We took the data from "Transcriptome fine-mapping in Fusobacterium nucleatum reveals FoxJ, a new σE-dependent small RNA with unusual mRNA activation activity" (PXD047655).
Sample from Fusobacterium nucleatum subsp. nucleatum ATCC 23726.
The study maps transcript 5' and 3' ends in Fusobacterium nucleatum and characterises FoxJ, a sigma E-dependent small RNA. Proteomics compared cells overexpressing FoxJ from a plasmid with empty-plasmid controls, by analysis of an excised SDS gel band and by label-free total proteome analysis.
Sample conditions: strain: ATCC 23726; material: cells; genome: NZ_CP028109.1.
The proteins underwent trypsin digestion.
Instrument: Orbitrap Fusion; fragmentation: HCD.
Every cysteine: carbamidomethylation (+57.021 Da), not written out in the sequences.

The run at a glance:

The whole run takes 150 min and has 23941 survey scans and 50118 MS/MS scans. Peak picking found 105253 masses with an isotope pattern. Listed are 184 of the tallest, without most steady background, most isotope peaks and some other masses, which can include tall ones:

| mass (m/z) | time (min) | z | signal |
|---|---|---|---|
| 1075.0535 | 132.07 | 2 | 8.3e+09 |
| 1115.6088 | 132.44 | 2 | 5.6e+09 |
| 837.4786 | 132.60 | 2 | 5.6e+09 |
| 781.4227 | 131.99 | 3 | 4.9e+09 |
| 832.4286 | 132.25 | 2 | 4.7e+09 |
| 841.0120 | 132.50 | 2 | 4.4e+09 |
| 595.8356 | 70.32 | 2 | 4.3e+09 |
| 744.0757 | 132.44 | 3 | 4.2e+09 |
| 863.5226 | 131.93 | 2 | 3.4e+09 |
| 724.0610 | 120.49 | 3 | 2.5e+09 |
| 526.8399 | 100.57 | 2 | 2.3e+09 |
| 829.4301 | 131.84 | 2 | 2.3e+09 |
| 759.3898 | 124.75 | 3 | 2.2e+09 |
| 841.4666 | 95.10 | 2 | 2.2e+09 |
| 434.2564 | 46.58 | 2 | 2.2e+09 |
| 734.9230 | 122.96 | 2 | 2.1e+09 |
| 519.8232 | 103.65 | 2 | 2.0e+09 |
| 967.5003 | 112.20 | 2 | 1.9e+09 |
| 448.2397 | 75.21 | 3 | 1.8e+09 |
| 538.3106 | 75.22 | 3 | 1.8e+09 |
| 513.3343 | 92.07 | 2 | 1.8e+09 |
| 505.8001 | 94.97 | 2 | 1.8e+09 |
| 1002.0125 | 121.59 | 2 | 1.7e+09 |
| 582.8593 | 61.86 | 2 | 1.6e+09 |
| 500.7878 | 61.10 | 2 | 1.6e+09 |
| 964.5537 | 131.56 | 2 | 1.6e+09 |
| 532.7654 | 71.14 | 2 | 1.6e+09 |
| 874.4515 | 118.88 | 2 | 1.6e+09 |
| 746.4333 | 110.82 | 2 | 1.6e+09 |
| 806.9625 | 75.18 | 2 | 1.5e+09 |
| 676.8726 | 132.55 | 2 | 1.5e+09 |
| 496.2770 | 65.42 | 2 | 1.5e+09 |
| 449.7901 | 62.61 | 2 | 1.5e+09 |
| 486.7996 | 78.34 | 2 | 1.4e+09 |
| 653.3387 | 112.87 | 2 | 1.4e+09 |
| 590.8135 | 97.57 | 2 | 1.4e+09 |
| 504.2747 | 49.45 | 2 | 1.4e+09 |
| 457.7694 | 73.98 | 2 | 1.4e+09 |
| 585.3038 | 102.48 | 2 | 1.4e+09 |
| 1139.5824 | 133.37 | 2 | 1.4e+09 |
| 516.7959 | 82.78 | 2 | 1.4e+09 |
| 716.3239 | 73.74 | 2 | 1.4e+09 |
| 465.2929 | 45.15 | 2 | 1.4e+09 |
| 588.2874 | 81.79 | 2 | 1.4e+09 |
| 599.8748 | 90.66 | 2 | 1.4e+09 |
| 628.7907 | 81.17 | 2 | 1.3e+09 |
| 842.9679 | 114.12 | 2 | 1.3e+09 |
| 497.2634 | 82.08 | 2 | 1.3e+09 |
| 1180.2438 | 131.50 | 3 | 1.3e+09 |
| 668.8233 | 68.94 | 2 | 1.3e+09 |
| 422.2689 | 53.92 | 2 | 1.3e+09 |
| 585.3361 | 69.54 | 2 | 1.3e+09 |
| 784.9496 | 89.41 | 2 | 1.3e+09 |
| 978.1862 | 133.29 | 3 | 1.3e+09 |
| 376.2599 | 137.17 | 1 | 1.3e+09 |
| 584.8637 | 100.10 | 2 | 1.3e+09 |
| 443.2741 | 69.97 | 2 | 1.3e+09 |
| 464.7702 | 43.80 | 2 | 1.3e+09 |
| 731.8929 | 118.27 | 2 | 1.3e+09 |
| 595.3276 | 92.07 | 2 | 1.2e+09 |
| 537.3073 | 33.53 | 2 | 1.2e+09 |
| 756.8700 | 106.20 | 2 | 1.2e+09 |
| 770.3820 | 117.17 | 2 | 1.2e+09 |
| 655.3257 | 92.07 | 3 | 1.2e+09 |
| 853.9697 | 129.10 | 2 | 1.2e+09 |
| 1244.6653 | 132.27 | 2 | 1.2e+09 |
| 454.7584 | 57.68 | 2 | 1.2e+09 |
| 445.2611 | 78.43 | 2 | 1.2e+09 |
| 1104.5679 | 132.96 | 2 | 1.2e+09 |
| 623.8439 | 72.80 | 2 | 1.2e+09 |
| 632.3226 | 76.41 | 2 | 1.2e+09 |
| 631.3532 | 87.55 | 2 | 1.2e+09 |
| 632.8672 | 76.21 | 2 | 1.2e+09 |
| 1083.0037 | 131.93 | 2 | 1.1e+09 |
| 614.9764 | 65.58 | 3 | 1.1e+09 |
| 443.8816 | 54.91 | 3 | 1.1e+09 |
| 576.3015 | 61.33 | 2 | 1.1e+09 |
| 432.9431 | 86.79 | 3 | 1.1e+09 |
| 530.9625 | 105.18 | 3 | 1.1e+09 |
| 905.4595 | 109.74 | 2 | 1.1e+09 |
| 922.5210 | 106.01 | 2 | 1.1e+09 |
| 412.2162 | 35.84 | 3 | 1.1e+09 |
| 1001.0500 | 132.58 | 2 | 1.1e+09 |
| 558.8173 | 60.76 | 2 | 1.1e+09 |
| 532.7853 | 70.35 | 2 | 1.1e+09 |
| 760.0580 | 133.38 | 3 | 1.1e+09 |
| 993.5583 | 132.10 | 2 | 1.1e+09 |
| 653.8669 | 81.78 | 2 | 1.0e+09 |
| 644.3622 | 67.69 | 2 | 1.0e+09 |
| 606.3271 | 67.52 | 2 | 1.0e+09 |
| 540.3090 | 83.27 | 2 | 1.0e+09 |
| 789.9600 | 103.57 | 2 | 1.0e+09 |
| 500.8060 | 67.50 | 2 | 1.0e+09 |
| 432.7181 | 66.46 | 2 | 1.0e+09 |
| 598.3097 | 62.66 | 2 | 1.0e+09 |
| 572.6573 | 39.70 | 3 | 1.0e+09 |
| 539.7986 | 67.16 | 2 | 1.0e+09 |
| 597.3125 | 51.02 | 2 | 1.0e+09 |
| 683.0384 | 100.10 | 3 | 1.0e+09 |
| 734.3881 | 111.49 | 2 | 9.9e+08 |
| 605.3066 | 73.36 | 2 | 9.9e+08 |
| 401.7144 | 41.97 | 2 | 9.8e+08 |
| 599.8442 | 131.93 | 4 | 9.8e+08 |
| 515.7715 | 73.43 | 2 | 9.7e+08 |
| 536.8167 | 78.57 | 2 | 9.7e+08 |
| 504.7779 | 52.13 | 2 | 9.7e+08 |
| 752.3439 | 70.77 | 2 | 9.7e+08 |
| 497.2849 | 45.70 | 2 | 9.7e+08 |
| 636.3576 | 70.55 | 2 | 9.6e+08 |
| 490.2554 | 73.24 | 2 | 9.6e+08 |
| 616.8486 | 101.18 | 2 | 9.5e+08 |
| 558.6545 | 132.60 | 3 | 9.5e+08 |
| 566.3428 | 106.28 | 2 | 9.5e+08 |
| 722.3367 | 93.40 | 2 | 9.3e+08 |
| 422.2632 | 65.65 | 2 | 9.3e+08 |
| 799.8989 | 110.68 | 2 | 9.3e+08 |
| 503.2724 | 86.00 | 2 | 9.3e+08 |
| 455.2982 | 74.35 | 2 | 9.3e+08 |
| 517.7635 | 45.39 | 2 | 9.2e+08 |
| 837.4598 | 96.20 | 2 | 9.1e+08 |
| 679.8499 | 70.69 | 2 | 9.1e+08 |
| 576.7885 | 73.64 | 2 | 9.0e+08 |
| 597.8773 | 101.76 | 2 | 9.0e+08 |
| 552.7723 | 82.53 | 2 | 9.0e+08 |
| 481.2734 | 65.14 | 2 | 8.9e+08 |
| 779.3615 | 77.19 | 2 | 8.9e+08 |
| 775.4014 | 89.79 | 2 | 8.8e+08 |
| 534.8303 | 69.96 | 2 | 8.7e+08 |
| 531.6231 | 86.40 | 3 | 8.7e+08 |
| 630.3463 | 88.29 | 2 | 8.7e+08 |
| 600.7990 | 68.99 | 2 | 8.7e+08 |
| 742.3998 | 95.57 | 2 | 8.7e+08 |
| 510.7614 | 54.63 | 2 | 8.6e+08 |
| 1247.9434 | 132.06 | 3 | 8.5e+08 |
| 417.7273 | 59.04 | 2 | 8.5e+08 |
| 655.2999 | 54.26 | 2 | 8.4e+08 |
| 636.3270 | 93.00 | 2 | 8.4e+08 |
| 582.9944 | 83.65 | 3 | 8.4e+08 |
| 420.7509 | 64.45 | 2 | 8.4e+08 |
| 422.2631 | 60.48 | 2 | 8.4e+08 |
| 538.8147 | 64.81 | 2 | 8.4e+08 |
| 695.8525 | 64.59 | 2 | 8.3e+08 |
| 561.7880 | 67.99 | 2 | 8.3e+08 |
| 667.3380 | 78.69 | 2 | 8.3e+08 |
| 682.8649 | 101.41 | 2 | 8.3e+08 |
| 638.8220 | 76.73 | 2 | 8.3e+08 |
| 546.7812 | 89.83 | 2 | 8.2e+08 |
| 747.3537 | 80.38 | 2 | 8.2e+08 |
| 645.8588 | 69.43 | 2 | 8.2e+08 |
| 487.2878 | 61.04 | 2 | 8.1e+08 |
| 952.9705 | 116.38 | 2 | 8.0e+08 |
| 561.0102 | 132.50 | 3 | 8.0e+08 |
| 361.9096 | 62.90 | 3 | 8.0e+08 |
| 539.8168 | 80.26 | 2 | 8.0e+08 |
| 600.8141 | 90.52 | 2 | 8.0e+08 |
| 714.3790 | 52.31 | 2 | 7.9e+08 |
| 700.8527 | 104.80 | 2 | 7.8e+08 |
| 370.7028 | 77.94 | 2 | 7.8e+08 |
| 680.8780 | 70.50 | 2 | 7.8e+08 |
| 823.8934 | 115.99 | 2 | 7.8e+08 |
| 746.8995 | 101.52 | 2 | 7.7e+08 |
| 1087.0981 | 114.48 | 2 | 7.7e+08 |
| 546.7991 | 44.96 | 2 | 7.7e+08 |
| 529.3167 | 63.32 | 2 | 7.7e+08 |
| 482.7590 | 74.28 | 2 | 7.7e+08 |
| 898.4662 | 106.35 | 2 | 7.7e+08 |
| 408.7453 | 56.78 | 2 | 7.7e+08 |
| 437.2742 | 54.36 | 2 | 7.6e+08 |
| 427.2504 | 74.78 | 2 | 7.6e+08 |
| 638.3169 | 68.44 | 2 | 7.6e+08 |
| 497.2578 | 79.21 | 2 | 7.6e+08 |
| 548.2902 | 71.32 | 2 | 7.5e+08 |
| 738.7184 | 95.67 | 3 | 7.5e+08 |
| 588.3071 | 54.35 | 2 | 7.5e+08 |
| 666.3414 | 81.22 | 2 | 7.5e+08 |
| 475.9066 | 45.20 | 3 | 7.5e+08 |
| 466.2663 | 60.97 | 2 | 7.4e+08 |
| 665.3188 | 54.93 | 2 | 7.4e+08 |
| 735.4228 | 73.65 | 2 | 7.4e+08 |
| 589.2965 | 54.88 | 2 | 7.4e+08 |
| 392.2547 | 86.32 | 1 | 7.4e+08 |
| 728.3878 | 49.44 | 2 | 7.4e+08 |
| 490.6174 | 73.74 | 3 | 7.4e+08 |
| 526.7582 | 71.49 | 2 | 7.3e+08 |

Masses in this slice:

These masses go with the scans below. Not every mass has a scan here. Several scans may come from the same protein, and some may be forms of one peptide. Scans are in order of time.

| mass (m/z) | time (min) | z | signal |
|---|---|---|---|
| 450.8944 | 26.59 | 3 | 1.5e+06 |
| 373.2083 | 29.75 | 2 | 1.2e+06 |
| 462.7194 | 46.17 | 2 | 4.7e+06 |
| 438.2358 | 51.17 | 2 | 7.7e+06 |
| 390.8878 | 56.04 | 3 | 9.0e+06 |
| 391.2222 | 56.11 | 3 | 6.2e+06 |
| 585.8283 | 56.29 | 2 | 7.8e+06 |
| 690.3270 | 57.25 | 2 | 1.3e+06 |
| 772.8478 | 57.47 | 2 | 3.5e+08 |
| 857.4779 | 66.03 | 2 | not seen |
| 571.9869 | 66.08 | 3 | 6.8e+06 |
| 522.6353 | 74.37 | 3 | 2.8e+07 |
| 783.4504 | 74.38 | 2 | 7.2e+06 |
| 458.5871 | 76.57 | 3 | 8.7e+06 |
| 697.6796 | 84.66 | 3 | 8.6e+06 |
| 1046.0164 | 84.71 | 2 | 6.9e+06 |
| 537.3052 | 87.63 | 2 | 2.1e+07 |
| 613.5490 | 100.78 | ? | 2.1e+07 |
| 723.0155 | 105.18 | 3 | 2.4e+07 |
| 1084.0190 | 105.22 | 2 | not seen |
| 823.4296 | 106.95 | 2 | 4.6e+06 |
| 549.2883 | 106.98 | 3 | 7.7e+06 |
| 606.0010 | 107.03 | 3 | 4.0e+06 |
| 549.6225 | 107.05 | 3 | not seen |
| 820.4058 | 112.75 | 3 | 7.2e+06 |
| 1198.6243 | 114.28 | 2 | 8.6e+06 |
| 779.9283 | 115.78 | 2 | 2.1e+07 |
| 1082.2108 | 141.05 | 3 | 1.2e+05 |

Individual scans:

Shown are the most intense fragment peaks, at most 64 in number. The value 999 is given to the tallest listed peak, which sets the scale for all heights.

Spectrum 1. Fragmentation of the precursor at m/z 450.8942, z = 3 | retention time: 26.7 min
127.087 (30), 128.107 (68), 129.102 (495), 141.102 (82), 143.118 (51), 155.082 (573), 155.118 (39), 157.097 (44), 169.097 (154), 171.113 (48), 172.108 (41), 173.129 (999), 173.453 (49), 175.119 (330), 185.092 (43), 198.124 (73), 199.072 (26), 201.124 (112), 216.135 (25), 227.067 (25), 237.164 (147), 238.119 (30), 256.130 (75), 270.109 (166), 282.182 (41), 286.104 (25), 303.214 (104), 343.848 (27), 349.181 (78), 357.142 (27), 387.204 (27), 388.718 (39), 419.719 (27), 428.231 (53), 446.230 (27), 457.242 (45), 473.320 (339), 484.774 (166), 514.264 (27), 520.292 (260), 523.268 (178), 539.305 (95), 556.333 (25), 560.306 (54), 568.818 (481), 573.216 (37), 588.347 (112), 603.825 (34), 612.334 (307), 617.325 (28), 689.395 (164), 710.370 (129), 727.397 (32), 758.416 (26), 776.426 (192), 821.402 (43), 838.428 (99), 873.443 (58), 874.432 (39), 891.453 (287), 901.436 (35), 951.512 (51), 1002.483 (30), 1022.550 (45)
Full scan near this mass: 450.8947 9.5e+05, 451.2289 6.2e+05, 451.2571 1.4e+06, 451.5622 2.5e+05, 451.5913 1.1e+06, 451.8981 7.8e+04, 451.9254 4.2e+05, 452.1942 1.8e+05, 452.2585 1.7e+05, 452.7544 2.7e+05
Peptide call: no reliable match

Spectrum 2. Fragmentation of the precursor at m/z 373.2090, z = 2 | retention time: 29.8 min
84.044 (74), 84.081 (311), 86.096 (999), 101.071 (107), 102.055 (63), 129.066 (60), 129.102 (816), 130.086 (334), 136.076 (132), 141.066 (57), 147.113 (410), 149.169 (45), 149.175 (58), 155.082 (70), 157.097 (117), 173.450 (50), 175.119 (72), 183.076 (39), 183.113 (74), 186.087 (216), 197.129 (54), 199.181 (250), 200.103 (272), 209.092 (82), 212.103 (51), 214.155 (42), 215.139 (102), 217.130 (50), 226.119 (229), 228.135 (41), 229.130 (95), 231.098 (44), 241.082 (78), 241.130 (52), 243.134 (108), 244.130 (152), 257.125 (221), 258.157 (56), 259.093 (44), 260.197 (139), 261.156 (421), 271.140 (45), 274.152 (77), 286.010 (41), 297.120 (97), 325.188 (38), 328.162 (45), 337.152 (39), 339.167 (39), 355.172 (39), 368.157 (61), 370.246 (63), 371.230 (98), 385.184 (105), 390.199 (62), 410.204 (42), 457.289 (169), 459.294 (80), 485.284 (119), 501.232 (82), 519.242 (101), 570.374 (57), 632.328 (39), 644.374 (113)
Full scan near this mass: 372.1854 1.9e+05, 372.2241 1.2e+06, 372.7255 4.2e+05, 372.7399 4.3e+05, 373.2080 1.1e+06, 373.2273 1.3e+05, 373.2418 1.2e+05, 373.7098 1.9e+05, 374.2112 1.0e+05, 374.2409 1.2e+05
Peptide call: LLEGADK (prob. 98%)
Source protein: YibE/F family protein (EII28_10585, A0A3P1VL29)
Assigned peaks: y1 = 147.113, y4 = 390.199, y5 = 519.242, y6 = 632.328, y1-18 = 129.102, y1-17 = 130.086, y2-18 = 244.130, y5-18 = 501.232, a2 = 199.181, immonium E-18 = 84.044, immonium K-17 = 84.081, immonium L/I = 86.096, immonium E = 102.055

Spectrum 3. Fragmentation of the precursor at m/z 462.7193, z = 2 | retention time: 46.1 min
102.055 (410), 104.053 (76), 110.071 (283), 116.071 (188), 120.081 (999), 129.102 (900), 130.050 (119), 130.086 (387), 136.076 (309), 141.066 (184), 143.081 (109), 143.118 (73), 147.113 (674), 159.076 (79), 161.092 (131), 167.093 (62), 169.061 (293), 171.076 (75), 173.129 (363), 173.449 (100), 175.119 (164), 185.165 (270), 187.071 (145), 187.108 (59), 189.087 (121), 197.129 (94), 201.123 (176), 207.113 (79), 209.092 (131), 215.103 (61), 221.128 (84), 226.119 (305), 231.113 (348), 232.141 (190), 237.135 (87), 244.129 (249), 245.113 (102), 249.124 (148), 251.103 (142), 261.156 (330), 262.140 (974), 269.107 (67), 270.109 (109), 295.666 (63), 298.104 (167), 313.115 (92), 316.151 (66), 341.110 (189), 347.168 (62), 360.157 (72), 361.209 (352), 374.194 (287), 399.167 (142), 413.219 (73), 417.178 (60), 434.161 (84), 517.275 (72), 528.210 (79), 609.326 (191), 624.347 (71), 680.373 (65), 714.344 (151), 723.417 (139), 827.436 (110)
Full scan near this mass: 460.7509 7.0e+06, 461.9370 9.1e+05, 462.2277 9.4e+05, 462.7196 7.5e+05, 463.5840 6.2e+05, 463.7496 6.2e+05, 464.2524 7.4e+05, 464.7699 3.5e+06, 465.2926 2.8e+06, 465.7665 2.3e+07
Peptide call: EGEFTVDK (prob. 99%)
Source protein: V-type ATP synthase alpha chain (ntpA, D5RFM7)
Assigned peaks: y1 = 147.113, y2 = 262.140, y3 = 361.209, y5 = 609.326, b2 = 187.071, y1-18 = 129.102, y1-17 = 130.086, y2-18 = 244.129, y2-17 = 245.113, b2-18 = 169.061, b3-18 = 298.104, a1 = 102.055, a2 = 159.076, internal TVD = 316.151, immonium F = 120.081

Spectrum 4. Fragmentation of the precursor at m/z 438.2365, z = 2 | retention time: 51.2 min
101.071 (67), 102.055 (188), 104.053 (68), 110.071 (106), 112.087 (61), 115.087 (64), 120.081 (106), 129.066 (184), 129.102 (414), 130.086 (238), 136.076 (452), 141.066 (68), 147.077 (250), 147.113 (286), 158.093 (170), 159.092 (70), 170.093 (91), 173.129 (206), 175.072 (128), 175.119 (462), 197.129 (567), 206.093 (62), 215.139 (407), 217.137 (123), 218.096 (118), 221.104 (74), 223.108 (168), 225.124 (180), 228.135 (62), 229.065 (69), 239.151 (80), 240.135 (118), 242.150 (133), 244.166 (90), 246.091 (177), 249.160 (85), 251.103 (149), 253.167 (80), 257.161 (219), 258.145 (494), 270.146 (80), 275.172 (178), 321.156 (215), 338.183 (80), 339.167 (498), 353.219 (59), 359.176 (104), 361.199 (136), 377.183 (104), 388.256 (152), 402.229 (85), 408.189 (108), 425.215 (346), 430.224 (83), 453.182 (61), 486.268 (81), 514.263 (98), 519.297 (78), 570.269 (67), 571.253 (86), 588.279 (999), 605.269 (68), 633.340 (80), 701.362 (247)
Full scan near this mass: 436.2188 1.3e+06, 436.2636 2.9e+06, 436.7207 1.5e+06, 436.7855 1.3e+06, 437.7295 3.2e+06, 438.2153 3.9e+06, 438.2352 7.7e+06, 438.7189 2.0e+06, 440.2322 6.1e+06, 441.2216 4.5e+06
Peptide call: ELNMIQK (prob. 99%)
Source protein: V-type ATP synthase alpha chain (ntpA, D5RFM7)
Assigned peaks: y1 = 147.113, y2 = 275.172, y3 = 388.256, y4 = 519.297, y5 = 633.340, y1-18 = 129.102, y1-17 = 130.086, y2-18 = 257.161, y2-17 = 258.145, b2-18 = 225.124, b3-18 = 339.167, a1 = 102.055, a2 = 215.139, internal LNM = 359.176, immonium Q = 101.071, immonium M = 104.053

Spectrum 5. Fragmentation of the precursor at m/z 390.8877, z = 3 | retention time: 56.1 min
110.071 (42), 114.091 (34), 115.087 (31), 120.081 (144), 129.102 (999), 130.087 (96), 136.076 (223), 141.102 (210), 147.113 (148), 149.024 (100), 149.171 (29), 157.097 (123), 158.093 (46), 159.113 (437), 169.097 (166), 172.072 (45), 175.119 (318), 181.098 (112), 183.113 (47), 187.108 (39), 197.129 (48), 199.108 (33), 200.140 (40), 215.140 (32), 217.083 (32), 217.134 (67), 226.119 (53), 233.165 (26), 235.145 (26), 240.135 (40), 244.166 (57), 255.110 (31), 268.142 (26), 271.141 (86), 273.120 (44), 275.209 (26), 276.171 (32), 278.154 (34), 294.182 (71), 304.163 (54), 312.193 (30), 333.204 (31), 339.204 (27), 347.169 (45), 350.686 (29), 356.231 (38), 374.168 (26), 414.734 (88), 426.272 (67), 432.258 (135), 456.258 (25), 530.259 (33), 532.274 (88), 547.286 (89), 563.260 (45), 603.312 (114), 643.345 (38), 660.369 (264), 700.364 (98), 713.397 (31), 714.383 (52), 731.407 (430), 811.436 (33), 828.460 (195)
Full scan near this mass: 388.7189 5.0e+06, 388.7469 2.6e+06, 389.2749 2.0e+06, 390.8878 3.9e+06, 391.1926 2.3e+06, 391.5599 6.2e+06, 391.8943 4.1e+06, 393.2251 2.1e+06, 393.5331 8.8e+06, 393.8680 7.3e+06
Peptide call: GVSVPALDREK (prob. 99%)
Source protein: V-type ATP synthase alpha chain (ntpA, D5RFM7)
Assigned peaks: y1 = 147.113, y3 = 432.258, y4 = 547.286, y5 = 660.369, y6 = 731.407, y7 = 828.460, y7^2 = 414.734, b2 = 157.097, y1-17 = 130.087, y4-17 = 530.259, y5-17 = 643.345, y6-18 = 713.397, y6-17 = 714.383, y7-17 = 811.436, b3-18 = 226.119, a2 = 129.102, internal PA-28 = 141.102, internal VS-28 = 159.113, internal PA = 169.097, internal VS = 187.108, internal VP = 197.129, internal ALDR = 456.258

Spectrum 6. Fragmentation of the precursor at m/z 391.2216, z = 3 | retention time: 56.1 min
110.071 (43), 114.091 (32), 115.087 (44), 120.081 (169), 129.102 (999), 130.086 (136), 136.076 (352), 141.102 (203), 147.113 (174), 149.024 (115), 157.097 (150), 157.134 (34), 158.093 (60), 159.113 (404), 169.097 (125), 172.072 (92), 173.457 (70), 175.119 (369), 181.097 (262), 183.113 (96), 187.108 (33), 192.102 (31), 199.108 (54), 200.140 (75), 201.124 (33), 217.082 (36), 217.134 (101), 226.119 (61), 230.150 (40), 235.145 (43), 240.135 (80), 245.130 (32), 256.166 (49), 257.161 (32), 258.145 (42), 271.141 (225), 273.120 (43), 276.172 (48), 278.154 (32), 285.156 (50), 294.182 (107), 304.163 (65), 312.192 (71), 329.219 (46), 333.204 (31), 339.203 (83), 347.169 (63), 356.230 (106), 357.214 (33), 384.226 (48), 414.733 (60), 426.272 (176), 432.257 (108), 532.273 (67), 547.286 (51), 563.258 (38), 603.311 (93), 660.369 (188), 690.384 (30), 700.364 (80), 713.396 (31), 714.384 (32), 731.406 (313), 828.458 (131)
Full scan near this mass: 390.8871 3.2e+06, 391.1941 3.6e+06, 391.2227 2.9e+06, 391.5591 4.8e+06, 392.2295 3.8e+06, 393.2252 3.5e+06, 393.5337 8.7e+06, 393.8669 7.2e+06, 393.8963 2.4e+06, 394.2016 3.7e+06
Peptide call: GVSVPALDREK picked at isotope +1 (prob. 99%)
Source protein: V-type ATP synthase alpha chain (ntpA, D5RFM7)
Assigned peaks: y1 = 147.113, y3 = 432.257, y4 = 547.286, y5 = 660.369, y6 = 731.406, y7 = 828.458, y7^2 = 414.733, b2 = 157.097, y1-17 = 130.086, y2-18 = 258.145, y6-18 = 713.396, y6-17 = 714.384, b3-18 = 226.119, a2 = 129.102

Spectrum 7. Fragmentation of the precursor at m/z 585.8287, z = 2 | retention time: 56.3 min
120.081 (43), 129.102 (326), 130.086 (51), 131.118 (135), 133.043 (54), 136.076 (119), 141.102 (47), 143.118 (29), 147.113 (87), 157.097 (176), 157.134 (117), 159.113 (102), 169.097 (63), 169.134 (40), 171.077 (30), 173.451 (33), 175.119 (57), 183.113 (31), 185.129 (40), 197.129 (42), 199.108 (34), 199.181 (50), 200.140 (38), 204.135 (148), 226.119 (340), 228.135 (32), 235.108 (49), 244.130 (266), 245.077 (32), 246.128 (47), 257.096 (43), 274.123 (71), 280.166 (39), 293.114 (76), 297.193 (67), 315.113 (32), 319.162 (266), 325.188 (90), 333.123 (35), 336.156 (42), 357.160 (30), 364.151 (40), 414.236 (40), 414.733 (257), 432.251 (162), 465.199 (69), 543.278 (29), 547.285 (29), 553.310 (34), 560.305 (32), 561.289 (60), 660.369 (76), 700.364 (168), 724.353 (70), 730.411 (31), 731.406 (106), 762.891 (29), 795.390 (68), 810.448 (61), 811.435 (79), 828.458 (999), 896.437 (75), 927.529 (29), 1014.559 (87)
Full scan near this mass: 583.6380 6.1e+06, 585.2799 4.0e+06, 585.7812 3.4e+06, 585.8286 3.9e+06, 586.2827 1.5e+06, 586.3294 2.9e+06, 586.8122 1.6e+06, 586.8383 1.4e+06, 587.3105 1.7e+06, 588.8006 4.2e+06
Same neutral mass as scan 5, in a different charge state and at about the same time. The peaks in common include that scan's b2, y1, y4, y5, y6, y7 and y7^2.
Peptide call: GVSVPALDREK (prob. 99%)
Source protein: V-type ATP synthase alpha chain (ntpA, D5RFM7)
Assigned peaks: y1 = 147.113, y4 = 547.285, y5 = 660.369, y6 = 731.406, y7 = 828.458, y7^2 = 414.733, y8 = 927.529, y9 = 1014.559, b2 = 157.097, b3 = 244.130, y1-17 = 130.086, y7-18 = 810.448, y7-17 = 811.435, b3-18 = 226.119, b4-18 = 325.188, a2 = 129.102, internal PA-28 = 141.102, internal AL-28 = 157.134, internal PA = 169.097, internal VP-28 = 169.134, internal AL = 185.129, internal VP = 197.129, internal PALDR = 553.310
Likely interfering peptide: ICTAYEIDGK (2+), giving y2 = 204.135, b2 = 274.123, y3 = 319.162, y5 = 561.289, y6 = 724.353, y7 = 795.390, y8 = 896.437

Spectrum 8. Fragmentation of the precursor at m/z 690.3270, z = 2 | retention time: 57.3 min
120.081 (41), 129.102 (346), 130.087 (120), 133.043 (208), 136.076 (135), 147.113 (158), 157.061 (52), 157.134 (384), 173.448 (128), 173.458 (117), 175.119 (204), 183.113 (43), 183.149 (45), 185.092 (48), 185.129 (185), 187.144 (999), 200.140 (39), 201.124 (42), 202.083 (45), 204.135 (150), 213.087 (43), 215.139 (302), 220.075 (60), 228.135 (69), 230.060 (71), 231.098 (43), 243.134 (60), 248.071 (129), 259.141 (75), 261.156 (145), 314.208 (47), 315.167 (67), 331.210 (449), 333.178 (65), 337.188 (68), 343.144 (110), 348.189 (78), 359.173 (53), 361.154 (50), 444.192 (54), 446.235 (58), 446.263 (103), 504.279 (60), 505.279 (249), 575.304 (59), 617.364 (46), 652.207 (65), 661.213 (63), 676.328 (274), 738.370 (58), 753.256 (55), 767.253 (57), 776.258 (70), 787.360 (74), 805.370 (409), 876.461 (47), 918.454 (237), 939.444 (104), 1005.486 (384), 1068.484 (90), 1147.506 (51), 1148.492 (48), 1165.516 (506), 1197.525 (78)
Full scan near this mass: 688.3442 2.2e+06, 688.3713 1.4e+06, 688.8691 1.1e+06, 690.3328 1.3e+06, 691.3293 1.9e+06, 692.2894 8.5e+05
Peptide call: TICSIETEN[Deamidated]GVR (prob. 99%)
Source protein: V-type ATP synthase alpha chain (ntpA, D5RFM7)
Assigned peaks: y1 = 175.119, y3 = 331.210, y4 = 446.235, y6 = 676.328, y8 = 918.454, y9 = 1005.486, y10 = 1165.516, b2 = 215.139, b7 = 805.370, y10-18 = 1147.506, y10-17 = 1148.492, b4-18 = 444.192, b7-18 = 787.360, a2 = 187.144, internal SI-18 = 183.113, internal SI = 201.124, internal ET-18 = 213.087, internal CS-28 = 220.075, internal CS-18 = 230.060, internal ET = 231.098, internal IE = 243.134, internal CS = 248.071, internal ICS-18 = 343.144, internal ICS = 361.154, immonium C(cam) = 133.043

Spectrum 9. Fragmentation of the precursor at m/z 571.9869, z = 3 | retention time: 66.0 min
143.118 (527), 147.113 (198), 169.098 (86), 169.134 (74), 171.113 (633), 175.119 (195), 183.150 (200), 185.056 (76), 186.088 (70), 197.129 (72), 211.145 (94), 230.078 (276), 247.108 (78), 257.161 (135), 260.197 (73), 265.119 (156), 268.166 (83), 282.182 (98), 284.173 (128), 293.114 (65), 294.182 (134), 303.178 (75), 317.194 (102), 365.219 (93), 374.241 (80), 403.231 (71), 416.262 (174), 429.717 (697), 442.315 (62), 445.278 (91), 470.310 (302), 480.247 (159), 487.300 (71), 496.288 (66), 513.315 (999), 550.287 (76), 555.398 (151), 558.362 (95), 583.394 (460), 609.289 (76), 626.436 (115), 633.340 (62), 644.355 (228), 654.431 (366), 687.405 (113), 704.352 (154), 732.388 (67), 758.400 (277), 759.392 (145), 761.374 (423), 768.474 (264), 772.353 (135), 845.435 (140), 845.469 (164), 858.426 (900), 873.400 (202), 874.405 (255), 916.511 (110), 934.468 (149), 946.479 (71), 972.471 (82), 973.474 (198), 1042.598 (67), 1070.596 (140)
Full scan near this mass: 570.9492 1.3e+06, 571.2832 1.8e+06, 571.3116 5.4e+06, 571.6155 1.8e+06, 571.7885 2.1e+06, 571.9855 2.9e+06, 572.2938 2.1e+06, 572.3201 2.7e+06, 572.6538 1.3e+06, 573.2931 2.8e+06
Peptide call: RTVLIANTSNMPVAAR (prob. 99%)
Source protein: V-type ATP synthase alpha chain (ntpA, D5RFM7)
Assigned peaks: y1 = 175.119, y3 = 317.194, y4 = 416.262, y5 = 513.315, y5^2 = 257.161, y6 = 644.355, y7 = 758.400, y8 = 845.435, y9 = 946.479, b4 = 470.310, b5 = 583.394, b6 = 654.431, b7 = 768.474, b10 = 1070.596, y5-17 = 496.288, a4 = 442.315, a5 = 555.398, a6 = 626.436, a10 = 1042.598, internal PVA = 268.166

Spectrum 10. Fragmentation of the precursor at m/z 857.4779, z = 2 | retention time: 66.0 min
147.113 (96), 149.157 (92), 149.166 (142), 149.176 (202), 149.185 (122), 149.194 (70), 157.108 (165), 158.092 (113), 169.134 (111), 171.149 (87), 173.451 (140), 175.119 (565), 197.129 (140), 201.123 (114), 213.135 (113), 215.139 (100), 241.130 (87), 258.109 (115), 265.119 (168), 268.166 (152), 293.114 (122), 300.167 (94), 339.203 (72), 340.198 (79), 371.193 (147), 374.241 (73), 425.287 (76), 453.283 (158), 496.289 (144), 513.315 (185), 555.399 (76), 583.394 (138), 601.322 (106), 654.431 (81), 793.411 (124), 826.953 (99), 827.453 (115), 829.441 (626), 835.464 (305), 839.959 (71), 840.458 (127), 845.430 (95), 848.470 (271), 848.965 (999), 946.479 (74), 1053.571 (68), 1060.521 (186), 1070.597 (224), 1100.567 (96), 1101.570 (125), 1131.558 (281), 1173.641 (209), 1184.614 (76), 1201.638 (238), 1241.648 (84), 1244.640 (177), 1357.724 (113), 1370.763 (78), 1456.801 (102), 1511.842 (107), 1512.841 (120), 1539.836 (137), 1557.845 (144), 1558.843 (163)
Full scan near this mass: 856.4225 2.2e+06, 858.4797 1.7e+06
Same neutral mass as scan 9, at another charge and at about the same time. Shared peaks include that scan's b5, b6, b10, y1, y5, y8 and y9.
Peptide call: RTVLIANTSNMPVAAR (prob. 99%)
Source protein: V-type ATP synthase alpha chain (ntpA, D5RFM7)
Assigned peaks: y1 = 175.119, y5 = 513.315, y8 = 845.430, y9 = 946.479, y10 = 1060.521, y11 = 1131.558, y12 = 1244.640, y13 = 1357.724, y14 = 1456.801, y15 = 1557.845, b5 = 583.394, b6 = 654.431, b10 = 1070.597, b11 = 1201.638, b11^2 = 601.322, b15 = 1539.836, y1-18 = 157.108, y1-17 = 158.092, y3-17 = 300.167, y5-17 = 496.289, b2-17 = 241.130, b3-17 = 340.198, b4-17 = 453.283, b10-17 = 1053.571, b11-17 = 1184.614, a5 = 555.399, a11 = 1173.641, a15 = 1511.842, p-18^2 = 848.470, p-17^2 = 848.965, internal PV-28 = 169.134, internal PV = 197.129, internal TV = 201.123, internal PVA = 268.166, internal PVAA = 339.203, a15+i = 1512.841, y15+i = 1558.843

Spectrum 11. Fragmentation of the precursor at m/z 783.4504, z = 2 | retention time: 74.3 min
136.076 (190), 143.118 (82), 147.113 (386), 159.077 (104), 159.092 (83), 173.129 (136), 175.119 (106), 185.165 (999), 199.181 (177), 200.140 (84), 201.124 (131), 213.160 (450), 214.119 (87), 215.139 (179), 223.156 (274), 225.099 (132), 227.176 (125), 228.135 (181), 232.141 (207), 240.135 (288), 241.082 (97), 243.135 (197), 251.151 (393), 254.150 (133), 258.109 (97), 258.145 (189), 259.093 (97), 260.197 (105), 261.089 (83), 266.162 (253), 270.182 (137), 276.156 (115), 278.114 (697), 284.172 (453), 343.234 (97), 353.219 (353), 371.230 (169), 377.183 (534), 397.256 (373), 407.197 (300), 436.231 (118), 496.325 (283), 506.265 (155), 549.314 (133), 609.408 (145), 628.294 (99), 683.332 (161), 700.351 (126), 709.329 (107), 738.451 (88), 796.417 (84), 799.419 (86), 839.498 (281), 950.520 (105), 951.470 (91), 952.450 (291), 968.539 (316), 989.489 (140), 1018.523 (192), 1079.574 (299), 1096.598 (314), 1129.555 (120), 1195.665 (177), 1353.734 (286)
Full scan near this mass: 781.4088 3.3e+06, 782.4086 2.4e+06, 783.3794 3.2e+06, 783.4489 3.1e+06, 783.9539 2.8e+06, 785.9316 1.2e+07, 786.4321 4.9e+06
Peptide call: VIGTVQETEIVLHK (prob. 99%)
Source protein: V-type ATP synthase alpha chain (ntpA, D5RFM7)
Assigned peaks: y1 = 147.113, y2 = 284.172, y3 = 397.256, y4 = 496.325, y5 = 609.408, y6 = 738.451, y7 = 839.498, y8 = 968.539, y9 = 1096.598, y10 = 1195.665, y12 = 1353.734, b2 = 213.160, b3 = 270.182, b4 = 371.230, y2-18 = 266.162, y9-17 = 1079.574, b4-18 = 353.219, a2 = 185.165, a4 = 343.234, internal GT = 159.077, internal TV-28 = 173.129, internal VQ-28 = 200.140, internal TV = 201.124, internal EI-28 = 215.139, internal LH-28 = 223.156, internal VQ = 228.135, internal GTV-18 = 240.135, internal EI = 243.135, internal LH = 251.151, internal QE = 258.109, internal GTV = 258.145

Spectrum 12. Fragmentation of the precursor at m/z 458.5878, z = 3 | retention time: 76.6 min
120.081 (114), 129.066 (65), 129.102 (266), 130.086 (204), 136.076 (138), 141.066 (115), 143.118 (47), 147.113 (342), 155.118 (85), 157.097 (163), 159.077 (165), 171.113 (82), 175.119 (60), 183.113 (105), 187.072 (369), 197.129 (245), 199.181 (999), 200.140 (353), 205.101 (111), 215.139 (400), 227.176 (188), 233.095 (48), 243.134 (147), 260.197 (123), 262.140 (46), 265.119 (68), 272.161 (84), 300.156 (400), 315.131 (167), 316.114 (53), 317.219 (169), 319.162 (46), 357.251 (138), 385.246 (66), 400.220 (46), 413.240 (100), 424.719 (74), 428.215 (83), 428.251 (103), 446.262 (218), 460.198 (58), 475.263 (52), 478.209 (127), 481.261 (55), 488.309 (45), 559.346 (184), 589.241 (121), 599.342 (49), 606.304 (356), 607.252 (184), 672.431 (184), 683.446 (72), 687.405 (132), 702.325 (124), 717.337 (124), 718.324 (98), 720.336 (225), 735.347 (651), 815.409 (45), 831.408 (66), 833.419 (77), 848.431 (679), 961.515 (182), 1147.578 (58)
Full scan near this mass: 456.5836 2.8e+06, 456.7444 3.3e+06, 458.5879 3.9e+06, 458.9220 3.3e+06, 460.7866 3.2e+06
Peptide call: LIGEIIEMRGDK (prob. 99%)
Source protein: V-type ATP synthase alpha chain (ntpA, D5RFM7)
Assigned peaks: y1 = 147.113, y2 = 262.140, y3 = 319.162, y4 = 475.263, y5 = 606.304, y6 = 735.347, y7 = 848.431, y7^2 = 424.719, y8 = 961.515, y8^2 = 481.261, y10 = 1147.578, b2 = 227.176, b4 = 413.240, y1-18 = 129.102, y1-17 = 130.086, y6-18 = 717.337, y6-17 = 718.324, y7-17 = 831.408, a2 = 199.181, a4 = 385.246, internal IG-28 = 143.118, internal GE-28 = 159.077, internal IG = 171.113, internal GE = 187.072, internal EI-28 = 215.139, internal EI = 243.134, internal IGE = 300.156, internal MRGD = 460.198

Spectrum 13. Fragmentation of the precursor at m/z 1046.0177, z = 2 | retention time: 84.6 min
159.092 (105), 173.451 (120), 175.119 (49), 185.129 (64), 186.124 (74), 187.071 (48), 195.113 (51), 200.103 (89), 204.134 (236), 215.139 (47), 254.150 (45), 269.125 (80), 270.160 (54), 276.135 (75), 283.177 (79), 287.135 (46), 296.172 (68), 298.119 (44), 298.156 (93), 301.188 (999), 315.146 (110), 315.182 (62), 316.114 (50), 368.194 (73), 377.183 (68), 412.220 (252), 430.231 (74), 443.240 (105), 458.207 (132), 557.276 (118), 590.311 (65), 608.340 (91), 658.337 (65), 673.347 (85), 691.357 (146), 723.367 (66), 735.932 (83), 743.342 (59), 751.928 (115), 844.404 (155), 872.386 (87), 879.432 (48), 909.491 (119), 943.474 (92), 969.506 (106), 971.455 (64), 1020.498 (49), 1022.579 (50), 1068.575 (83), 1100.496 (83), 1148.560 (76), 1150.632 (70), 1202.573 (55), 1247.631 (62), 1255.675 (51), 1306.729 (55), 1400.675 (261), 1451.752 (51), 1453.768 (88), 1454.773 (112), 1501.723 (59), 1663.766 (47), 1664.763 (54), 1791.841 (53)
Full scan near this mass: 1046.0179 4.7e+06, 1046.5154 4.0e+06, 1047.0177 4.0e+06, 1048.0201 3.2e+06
Peptide call: KWQFTPTMQVGEEVEPGK (prob. 90%); alternatively KWQFTPTMQVGDEIEPGK (prob. 10%)
The fragments do not clearly separate these candidates.
Source protein: V-type ATP synthase alpha chain (ntpA, D5RFM7)
Assigned peaks for the first candidate: y2 = 204.134, y3 = 301.188, y4 = 430.231, y6 = 658.337, y8 = 844.404, y9 = 943.474, y11 = 1202.573, y13 = 1400.675, y14 = 1501.723, b2 = 315.182, b3 = 443.240, b4 = 590.311, b5 = 691.357, b8 = 1020.498, b9 = 1148.560, b10 = 1247.631, y2-18 = 186.124, y3-18 = 283.177, y4-18 = 412.220, b2-17 = 298.156, b5-18 = 673.347, internal GE = 187.071, internal QF = 276.135, internal WQ = 315.146, internal GEE = 316.114, internal QFT = 377.183, internal PTMQ = 458.207, internal PTMQV = 557.276, immonium W = 159.092

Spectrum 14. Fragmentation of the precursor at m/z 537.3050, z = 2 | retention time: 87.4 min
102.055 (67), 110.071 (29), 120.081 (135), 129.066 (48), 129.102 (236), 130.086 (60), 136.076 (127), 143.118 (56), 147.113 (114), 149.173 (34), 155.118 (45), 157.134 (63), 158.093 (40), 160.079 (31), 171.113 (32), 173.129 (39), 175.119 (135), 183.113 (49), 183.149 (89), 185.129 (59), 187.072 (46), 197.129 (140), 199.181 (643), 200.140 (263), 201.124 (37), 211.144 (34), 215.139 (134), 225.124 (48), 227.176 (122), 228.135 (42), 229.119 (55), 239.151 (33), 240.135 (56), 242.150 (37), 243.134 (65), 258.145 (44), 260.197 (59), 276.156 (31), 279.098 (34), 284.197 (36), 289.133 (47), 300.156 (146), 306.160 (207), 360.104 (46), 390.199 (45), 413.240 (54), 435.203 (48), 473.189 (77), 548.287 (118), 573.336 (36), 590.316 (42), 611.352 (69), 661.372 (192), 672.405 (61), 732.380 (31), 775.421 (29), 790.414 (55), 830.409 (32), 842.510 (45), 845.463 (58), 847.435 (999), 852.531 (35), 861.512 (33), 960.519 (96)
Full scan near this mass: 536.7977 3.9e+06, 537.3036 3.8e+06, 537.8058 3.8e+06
Compared with scan 12, the neutral mass is about 300.15 Da lighter. Shared peaks include that scan's b2 and b4. Shifted by that mass: that scan's y4 to 175.119 (y1 here), y5 to 306.160 (y2 here), y6 to 435.203 (y3 here), y7 to 548.287 (y4 here), y8 to 661.372 (y5 here).
Peptide call: LIGEIIEMR (prob. 99%)
Source protein: V-type ATP synthase alpha chain (ntpA, D5RFM7)
Assigned peaks: y1 = 175.119, y2 = 306.160, y3 = 435.203, y4 = 548.287, y5 = 661.372, y6 = 790.414, y7 = 847.435, y8 = 960.519, b2 = 227.176, b3 = 284.197, b4 = 413.240, y1-17 = 158.093, y2-17 = 289.133, y7-17 = 830.409, a2 = 199.181, internal IG-28 = 143.118, internal IG = 171.113, internal GE = 187.072, internal EI-28 = 215.139, internal EI-18 = 225.124, internal EI = 243.134, internal IGE = 300.156, immonium E = 102.055

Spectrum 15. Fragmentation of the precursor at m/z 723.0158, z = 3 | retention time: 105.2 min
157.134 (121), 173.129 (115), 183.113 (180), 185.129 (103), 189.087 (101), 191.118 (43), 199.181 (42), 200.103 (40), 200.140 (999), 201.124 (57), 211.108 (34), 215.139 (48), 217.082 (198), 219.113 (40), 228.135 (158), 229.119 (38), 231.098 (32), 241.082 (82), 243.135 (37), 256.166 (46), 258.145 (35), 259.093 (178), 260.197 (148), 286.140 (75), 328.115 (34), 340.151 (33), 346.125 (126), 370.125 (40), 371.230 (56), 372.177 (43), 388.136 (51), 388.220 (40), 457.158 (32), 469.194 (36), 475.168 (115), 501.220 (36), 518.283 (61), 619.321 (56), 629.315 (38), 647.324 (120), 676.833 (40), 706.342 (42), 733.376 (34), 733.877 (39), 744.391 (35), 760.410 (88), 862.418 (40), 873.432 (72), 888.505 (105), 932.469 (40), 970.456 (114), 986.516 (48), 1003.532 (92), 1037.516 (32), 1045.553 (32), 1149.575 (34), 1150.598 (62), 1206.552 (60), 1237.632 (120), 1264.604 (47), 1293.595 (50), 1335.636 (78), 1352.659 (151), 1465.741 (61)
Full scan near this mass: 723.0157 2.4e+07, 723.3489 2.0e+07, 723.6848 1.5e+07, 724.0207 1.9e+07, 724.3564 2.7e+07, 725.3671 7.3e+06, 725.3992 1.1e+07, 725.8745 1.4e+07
Peptide call: NISEEELDSFDKIEEEIK (prob. 99%)
Source protein: V-type ATP synthase alpha chain (ntpA, D5RFM7)
Assigned peaks: y2 = 260.197, y4 = 518.283, y5 = 647.324, y6 = 760.410, y7 = 888.505, y8 = 1003.532, y9 = 1150.598, y10 = 1237.632, y10^2 = 619.321, y11 = 1352.659, y11^2 = 676.833, y12 = 1465.741, y12^2 = 733.376, y14^2 = 862.418, y16^2 = 970.456, b2 = 228.135, y3-18 = 371.230, y5-18 = 629.315, y11-17 = 1335.636, b2-17 = 211.108, a2 = 200.140, internal IS-28 = 173.129, internal IS-18 = 183.113, internal SE-28 = 189.087, internal IS = 201.124, internal EL-28 = 215.139, internal SE = 217.082, internal LD = 229.119, internal EE-28 = 231.098, internal EE-18 = 241.082, internal EL = 243.135, internal EE = 259.093, internal SEE-18 = 328.115, internal SEE = 346.125, internal EEE-18 = 370.125, internal EEL = 372.177, internal EEE = 388.136, internal SEEE = 475.168, internal EEEL = 501.220, y12^2+i = 733.877

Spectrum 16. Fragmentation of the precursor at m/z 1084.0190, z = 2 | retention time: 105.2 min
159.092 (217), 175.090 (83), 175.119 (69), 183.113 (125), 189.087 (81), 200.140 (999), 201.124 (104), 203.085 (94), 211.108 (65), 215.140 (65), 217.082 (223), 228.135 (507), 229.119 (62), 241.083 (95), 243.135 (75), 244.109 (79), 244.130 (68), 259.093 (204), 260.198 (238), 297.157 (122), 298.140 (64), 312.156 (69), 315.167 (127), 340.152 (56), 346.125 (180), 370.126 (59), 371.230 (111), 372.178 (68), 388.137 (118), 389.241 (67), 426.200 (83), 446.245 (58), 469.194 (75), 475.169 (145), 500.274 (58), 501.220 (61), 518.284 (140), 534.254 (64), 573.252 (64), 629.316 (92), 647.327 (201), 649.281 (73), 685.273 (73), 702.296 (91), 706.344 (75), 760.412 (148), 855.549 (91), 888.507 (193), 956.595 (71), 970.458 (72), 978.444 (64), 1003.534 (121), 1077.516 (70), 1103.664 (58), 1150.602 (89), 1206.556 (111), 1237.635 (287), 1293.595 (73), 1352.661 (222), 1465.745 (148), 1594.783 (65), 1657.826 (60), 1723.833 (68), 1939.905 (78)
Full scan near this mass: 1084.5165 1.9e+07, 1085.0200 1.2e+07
The same neutral mass as scan 15, in a different charge state and at about the same time. The peaks in common include that scan's y6, y7, y8, y9, y10, y11, y12 and y16^2.
Peptide call: NISEEELDSFDKIEEEIK (prob. 99%)
Source protein: V-type ATP synthase alpha chain (ntpA, D5RFM7)
Assigned peaks: y2 = 260.198, y3 = 389.241, y4 = 518.284, y5 = 647.327, y6 = 760.412, y7 = 888.507, y8 = 1003.534, y9 = 1150.602, y10 = 1237.635, y11 = 1352.661, y12 = 1465.745, y13 = 1594.783, y14 = 1723.833, y16 = 1939.905, y16^2 = 970.458, b2 = 228.135, b3 = 315.167, b5 = 573.252, b6 = 702.296, y3-18 = 371.230, y4-18 = 500.274, y5-18 = 629.316, b2-17 = 211.108, b3-18 = 297.157, b3-17 = 298.140, b4-18 = 426.200, b6-17 = 685.273, a2 = 200.140, internal IS-18 = 183.113, internal SE-28 = 189.087, internal IS = 201.124, internal EL-28 = 215.140, internal SE = 217.082, internal LD = 229.119, internal EE-18 = 241.083, internal EL = 243.135, internal DK = 244.130, internal EE = 259.093, internal SEE = 346.125, internal EEE-18 = 370.126, internal EEL = 372.178, internal EEE = 388.137, internal SEEE = 475.169, internal EEEL = 501.220

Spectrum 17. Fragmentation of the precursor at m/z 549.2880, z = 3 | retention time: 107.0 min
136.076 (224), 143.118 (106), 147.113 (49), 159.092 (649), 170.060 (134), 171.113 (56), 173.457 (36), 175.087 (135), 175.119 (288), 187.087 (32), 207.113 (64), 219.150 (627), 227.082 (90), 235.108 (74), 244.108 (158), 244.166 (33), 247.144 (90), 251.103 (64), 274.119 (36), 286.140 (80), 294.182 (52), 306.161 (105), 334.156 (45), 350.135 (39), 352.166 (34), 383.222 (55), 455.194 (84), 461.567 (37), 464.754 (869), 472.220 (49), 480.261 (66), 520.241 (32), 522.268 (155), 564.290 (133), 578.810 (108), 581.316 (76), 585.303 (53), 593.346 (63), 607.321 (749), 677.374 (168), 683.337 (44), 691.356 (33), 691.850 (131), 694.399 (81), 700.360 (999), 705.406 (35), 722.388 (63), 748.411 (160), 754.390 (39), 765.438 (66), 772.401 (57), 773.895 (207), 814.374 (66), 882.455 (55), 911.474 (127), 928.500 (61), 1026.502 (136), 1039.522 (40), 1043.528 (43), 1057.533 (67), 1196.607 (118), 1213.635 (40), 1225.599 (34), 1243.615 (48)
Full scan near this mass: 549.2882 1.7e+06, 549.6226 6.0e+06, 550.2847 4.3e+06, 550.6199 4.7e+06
Peptide call: VFWGLDYALSYRR (prob. 99%)
Source protein: V-type ATP synthase alpha chain (ntpA, D5RFM7)
Assigned peaks: y1 = 175.119, y4 = 581.316, y5 = 694.399, y6 = 765.438, y6^2 = 383.222, y7 = 928.500, y7^2 = 464.754, y8 = 1043.528, y8^2 = 522.268, y9^2 = 578.810, y10 = 1213.635, y10^2 = 607.321, y11^2 = 700.360, y12^2 = 773.895, b2 = 247.144, y4-17 = 564.290, y5-17 = 677.374, y6-17 = 748.411, y7-17 = 911.474, y8-17 = 1026.502, y10-17 = 1196.607, y11-18^2 = 691.356, y11-17^2 = 691.850, a2 = 219.150, internal GL-28 = 143.118, internal GL = 171.113, internal YA-28 = 207.113, internal YA = 235.108, internal WG = 244.108, internal SY = 251.103, internal GLD = 286.140, internal FW-28 = 306.161, internal FW = 334.156, internal DYA = 350.135, internal WGLD = 472.220, immonium Y = 136.076, immonium W = 159.092
Likely interfering peptide: KFGFIELNDGSFFK (3+), giving y1 = 147.113, y2 = 294.182, b4 = 480.261, y5 = 585.303, b5 = 593.346, b6 = 722.388, y7 = 814.374

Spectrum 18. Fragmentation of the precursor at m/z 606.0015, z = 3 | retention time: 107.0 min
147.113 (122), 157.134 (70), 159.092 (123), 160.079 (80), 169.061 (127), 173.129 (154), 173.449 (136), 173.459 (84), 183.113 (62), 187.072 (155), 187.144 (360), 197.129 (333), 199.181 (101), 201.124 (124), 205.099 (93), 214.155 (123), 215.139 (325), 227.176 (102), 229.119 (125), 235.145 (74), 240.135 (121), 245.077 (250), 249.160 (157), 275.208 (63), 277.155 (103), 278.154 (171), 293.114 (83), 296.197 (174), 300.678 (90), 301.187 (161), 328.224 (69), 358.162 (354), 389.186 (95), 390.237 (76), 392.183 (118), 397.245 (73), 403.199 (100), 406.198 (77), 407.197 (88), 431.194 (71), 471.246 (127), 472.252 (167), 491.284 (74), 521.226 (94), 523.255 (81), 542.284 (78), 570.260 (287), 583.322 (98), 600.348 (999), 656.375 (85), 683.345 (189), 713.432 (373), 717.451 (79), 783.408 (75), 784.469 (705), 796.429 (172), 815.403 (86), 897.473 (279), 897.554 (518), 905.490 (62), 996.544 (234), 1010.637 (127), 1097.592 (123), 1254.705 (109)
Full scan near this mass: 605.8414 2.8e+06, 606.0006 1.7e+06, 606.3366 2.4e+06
Peptide call: EGVYLDEILALPAREK (prob. 99%)
Source protein: V-type ATP synthase alpha chain (ntpA, D5RFM7)
Assigned peaks: y1 = 147.113, y5 = 600.348, y5^2 = 300.678, y6 = 713.432, y7 = 784.469, y8 = 897.554, y9 = 1010.637, y11 = 1254.705, b2 = 187.072, y5-17 = 583.322, b2-18 = 169.061, b4-18 = 431.194, internal LDE = 358.162, internal YLD = 392.183, internal LDEI = 471.246, internal YLDE = 521.226
Likely interfering peptide: ITVTLIYEMK (2+), giving b2 = 215.139, y2 = 278.154, y3 = 407.197, y4 = 570.260, y5 = 683.345, y6 = 796.429, y7 = 897.473, y8 = 996.544, y9 = 1097.592

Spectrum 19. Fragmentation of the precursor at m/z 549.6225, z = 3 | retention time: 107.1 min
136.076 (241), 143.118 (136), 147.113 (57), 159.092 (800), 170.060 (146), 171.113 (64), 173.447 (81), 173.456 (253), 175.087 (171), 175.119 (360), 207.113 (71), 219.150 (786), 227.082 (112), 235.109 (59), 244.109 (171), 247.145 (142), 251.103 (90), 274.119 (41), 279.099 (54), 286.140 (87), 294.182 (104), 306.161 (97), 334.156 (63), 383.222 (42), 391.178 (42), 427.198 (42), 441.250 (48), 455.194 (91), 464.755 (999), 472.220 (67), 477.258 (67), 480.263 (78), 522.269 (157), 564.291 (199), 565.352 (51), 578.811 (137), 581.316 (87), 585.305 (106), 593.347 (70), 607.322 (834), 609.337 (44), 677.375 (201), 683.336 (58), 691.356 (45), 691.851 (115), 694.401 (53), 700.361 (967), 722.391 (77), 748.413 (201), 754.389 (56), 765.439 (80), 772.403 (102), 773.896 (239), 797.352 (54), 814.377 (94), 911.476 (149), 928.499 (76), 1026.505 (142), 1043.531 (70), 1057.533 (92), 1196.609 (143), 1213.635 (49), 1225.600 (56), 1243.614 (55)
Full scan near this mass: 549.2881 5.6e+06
Peptide call: VFWGLDYALSYRR picked at isotope +1 (prob. 99%)
Source protein: V-type ATP synthase alpha chain (ntpA, D5RFM7)
Assigned peaks: y1 = 175.119, y4 = 581.316, y5 = 694.401, y6 = 765.439, y6^2 = 383.222, y7 = 928.499, y7^2 = 464.755, y8 = 1043.531, y8^2 = 522.269, y9^2 = 578.811, y10 = 1213.635, y10^2 = 607.322, y11^2 = 700.361, y12^2 = 773.896, b2 = 247.145, y3-17 = 477.258, y4-17 = 564.291, y5-17 = 677.375, y6-17 = 748.413, y7-17 = 911.476, y8-17 = 1026.505, y10-17 = 1196.609, y11-18^2 = 691.356, y11-17^2 = 691.851, a2 = 219.150, internal GL-28 = 143.118, internal GL = 171.113, internal YA-28 = 207.113, internal YA = 235.109, internal WG = 244.109, internal SY = 251.103, internal DY = 279.099, internal GLD = 286.140, internal FW-28 = 306.161, internal FW = 334.156, internal FWG = 391.178, internal WGLD = 472.220, immonium Y = 136.076, immonium W = 159.092

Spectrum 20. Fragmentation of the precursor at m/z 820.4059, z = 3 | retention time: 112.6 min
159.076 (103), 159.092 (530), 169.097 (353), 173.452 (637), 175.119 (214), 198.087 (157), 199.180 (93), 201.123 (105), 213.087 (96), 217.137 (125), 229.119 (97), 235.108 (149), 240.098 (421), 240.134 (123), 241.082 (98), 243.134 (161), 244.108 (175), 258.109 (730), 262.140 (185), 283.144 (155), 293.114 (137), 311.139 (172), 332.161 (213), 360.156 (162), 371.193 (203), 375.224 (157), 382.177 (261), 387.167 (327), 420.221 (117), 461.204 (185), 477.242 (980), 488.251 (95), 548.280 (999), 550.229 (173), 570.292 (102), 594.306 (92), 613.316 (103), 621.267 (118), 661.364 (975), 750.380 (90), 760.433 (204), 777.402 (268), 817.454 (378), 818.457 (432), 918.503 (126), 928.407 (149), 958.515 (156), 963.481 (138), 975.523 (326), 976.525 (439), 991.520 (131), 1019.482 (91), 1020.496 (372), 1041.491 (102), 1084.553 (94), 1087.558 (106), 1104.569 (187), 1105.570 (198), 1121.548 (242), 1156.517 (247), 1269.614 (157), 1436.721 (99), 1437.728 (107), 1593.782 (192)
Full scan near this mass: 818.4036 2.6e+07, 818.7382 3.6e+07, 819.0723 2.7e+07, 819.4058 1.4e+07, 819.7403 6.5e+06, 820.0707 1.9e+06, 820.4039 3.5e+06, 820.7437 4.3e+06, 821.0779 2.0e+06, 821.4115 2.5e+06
Peptide call: EQFYAVKPDFLTGWDSTVLDK (prob. 90%)
Source protein: Periplasmic binding protein (hmuT2, D5REC5)
Assigned peaks: y2 = 262.140, y3 = 375.224, y7 = 777.402, y9 = 1020.496, y10 = 1121.548, y14 = 1593.782, b2 = 258.109, b2-18 = 240.098, b2-17 = 241.082, b3-18 = 387.167, b4-18 = 550.229, b5-18 = 621.267, internal PDF = 360.156, internal FYA = 382.177, internal KPDF = 488.251, immonium W = 159.092

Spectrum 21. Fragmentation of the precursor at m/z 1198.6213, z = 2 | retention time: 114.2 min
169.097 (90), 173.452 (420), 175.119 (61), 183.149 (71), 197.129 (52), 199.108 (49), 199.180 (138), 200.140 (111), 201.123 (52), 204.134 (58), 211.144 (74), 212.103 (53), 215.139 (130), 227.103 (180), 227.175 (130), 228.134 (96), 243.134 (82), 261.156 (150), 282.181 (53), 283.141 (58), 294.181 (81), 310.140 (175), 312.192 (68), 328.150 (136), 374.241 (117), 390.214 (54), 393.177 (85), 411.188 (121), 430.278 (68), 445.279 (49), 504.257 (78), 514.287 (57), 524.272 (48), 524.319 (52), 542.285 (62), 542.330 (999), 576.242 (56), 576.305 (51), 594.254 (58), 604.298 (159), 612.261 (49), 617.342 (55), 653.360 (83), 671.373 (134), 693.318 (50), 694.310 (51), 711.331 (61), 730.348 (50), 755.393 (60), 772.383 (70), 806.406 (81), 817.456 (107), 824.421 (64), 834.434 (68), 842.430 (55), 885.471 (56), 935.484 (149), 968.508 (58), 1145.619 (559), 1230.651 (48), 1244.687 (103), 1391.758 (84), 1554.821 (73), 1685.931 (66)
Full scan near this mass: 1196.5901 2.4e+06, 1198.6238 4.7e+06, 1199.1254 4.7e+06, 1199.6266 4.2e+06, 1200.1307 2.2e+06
Peptide call: VSNPETTLYFVPITYEPALGGK (prob. 99%)
Source protein: Uncharacterized protein (HMPREF0397_1323, D5RDN8)
Assigned peaks: y2 = 204.134, y3 = 261.156, y4 = 374.241, y5 = 445.279, y6 = 542.330, y7 = 671.373, y8 = 834.434, y9 = 935.484, y11 = 1145.619, y12 = 1244.687, y13 = 1391.758, y14 = 1554.821, b8 = 842.430, y7-18 = 653.360, b2-18 = 169.097, b3-18 = 283.141, b7-18 = 711.331, b8-18 = 824.421, internal PI-28 = 183.149, internal VP = 197.129, internal PE-28 = 199.108, internal PI = 211.144, internal NP = 212.103, internal TL = 215.139, internal PE = 227.103, internal LGG = 228.134, internal PAL = 282.181, internal PIT-18 = 294.181, internal PET-18 = 310.140, internal PIT = 312.192, internal PET = 328.150, internal PETTL = 542.285, internal PITYE = 604.298

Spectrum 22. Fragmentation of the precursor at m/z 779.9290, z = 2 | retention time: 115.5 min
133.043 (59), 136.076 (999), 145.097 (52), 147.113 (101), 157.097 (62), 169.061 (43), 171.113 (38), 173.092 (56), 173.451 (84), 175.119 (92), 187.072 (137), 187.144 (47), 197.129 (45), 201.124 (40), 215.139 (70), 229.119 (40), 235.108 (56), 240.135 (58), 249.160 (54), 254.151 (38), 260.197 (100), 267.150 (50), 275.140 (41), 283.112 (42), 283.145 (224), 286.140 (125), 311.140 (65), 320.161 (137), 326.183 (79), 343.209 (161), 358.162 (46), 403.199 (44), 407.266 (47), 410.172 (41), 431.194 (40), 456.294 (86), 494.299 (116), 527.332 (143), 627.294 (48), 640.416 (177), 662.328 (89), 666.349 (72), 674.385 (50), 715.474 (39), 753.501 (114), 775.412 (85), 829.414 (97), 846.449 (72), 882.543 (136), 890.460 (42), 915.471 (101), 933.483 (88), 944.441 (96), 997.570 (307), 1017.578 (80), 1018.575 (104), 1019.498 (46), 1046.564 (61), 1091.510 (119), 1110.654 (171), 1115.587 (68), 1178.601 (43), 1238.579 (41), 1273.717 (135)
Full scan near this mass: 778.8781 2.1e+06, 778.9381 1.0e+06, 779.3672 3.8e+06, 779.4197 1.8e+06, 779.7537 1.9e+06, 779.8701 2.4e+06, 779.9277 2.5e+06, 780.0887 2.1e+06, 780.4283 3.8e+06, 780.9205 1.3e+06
Relative to scan 18, this peptide measures about 257.14 Da lighter. Recurring here: scan 18's b2. Moved by the same mass: that scan's y5 to 343.209 (y3 here), y6 to 456.294 (y4 here), y7 to 527.332 (y5 here), y8 to 640.416 (y6 here), y9 to 753.501 (y7 here).
Peptide call: EGVYLDEILALPAR (prob. 99%)
Source protein: V-type ATP synthase alpha chain (ntpA, D5RFM7)
Assigned peaks: y1 = 175.119, y3 = 343.209, y4 = 456.294, y5 = 527.332, y6 = 640.416, y7 = 753.501, y8 = 882.543, y9 = 997.570, y10 = 1110.654, y11 = 1273.717, b2 = 187.072, b3 = 286.140, y3-17 = 326.183, b2-18 = 169.061, b4-18 = 431.194, internal GV = 157.097, internal LD-28 = 201.124, internal LD = 229.119, internal GVY = 320.161, internal LDE = 358.162, immonium Y = 136.076

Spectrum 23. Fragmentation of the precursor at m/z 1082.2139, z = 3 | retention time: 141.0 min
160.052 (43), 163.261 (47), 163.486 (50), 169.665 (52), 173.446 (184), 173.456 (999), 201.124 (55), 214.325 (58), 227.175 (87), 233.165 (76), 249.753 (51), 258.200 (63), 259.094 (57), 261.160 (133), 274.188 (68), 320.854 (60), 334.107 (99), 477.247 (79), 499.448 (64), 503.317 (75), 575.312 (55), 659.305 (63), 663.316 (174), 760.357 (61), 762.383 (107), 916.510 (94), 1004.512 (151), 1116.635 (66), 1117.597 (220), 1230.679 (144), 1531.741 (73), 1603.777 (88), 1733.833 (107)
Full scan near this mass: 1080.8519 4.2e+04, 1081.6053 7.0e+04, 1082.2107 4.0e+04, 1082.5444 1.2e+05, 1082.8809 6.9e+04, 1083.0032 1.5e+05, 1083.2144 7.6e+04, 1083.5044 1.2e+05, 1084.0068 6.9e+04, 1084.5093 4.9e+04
Peptide call: not identified

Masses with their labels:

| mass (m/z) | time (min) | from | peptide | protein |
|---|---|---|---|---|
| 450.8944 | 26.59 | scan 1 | unlabelled | - |
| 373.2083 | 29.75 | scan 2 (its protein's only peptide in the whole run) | LLEGADK | YibE/F family protein (A0A3P1VL29) (rests on one peptide) |
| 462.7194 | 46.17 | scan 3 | EGEFTVDK | ntpA |
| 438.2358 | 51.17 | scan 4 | ELNMIQK | ntpA |
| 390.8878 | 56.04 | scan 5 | GVSVPALDREK | ntpA |
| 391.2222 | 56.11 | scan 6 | GVSVPALDREK picked at isotope +1 | ntpA |
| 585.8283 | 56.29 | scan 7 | GVSVPALDREK | ntpA |
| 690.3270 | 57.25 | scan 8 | TICSIETEN[Deamidated]GVR | ntpA |
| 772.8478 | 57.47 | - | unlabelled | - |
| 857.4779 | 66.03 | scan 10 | RTVLIANTSNMPVAAR | ntpA |
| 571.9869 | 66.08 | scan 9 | RTVLIANTSNMPVAAR | ntpA |
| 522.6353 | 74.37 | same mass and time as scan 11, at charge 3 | VIGTVQETEIVLHK | ntpA |
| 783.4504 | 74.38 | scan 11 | VIGTVQETEIVLHK | ntpA |
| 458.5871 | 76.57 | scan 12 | LIGEIIEMRGDK | ntpA |
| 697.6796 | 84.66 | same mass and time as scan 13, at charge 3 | KWQFTPTMQVGEEVEPGK | ntpA |
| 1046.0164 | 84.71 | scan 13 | KWQFTPTMQVGEEVEPGK | ntpA |
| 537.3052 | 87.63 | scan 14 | LIGEIIEMR | ntpA |
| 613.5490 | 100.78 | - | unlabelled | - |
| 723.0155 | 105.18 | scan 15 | NISEEELDSFDKIEEEIK | ntpA |
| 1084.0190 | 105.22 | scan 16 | NISEEELDSFDKIEEEIK | ntpA |
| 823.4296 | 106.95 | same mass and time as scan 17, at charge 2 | VFWGLDYALSYRR | ntpA |
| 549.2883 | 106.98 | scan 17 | VFWGLDYALSYRR | ntpA |
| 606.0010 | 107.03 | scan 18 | EGVYLDEILALPAREK | ntpA |
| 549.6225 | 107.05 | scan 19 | VFWGLDYALSYRR picked at isotope +1 | ntpA |
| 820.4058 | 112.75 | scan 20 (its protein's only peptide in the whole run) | EQFYAVKPDFLTGWDSTVLDK | hmuT2 (rests on one peptide) |
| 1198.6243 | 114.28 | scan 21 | VSNPETTLYFVPITYEPALGGK | Uncharacterized protein (D5RDN8) |
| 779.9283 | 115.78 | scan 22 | EGVYLDEILALPAR | ntpA |
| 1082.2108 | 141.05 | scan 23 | unlabelled | - |

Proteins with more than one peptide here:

- Scans 3, 4, 5, 6, 7, 8, 9, 10, 11, 12, 13, 14, 15, 16, 17, 18, 19 and 22: 13 peptides of V-type ATP synthase alpha chain (ntpA, D5RFM7). These scans cover residues 35-46, 105-147, 163-189, 287-302, 409-421, 536-551 and 557-574 of its 589 residues.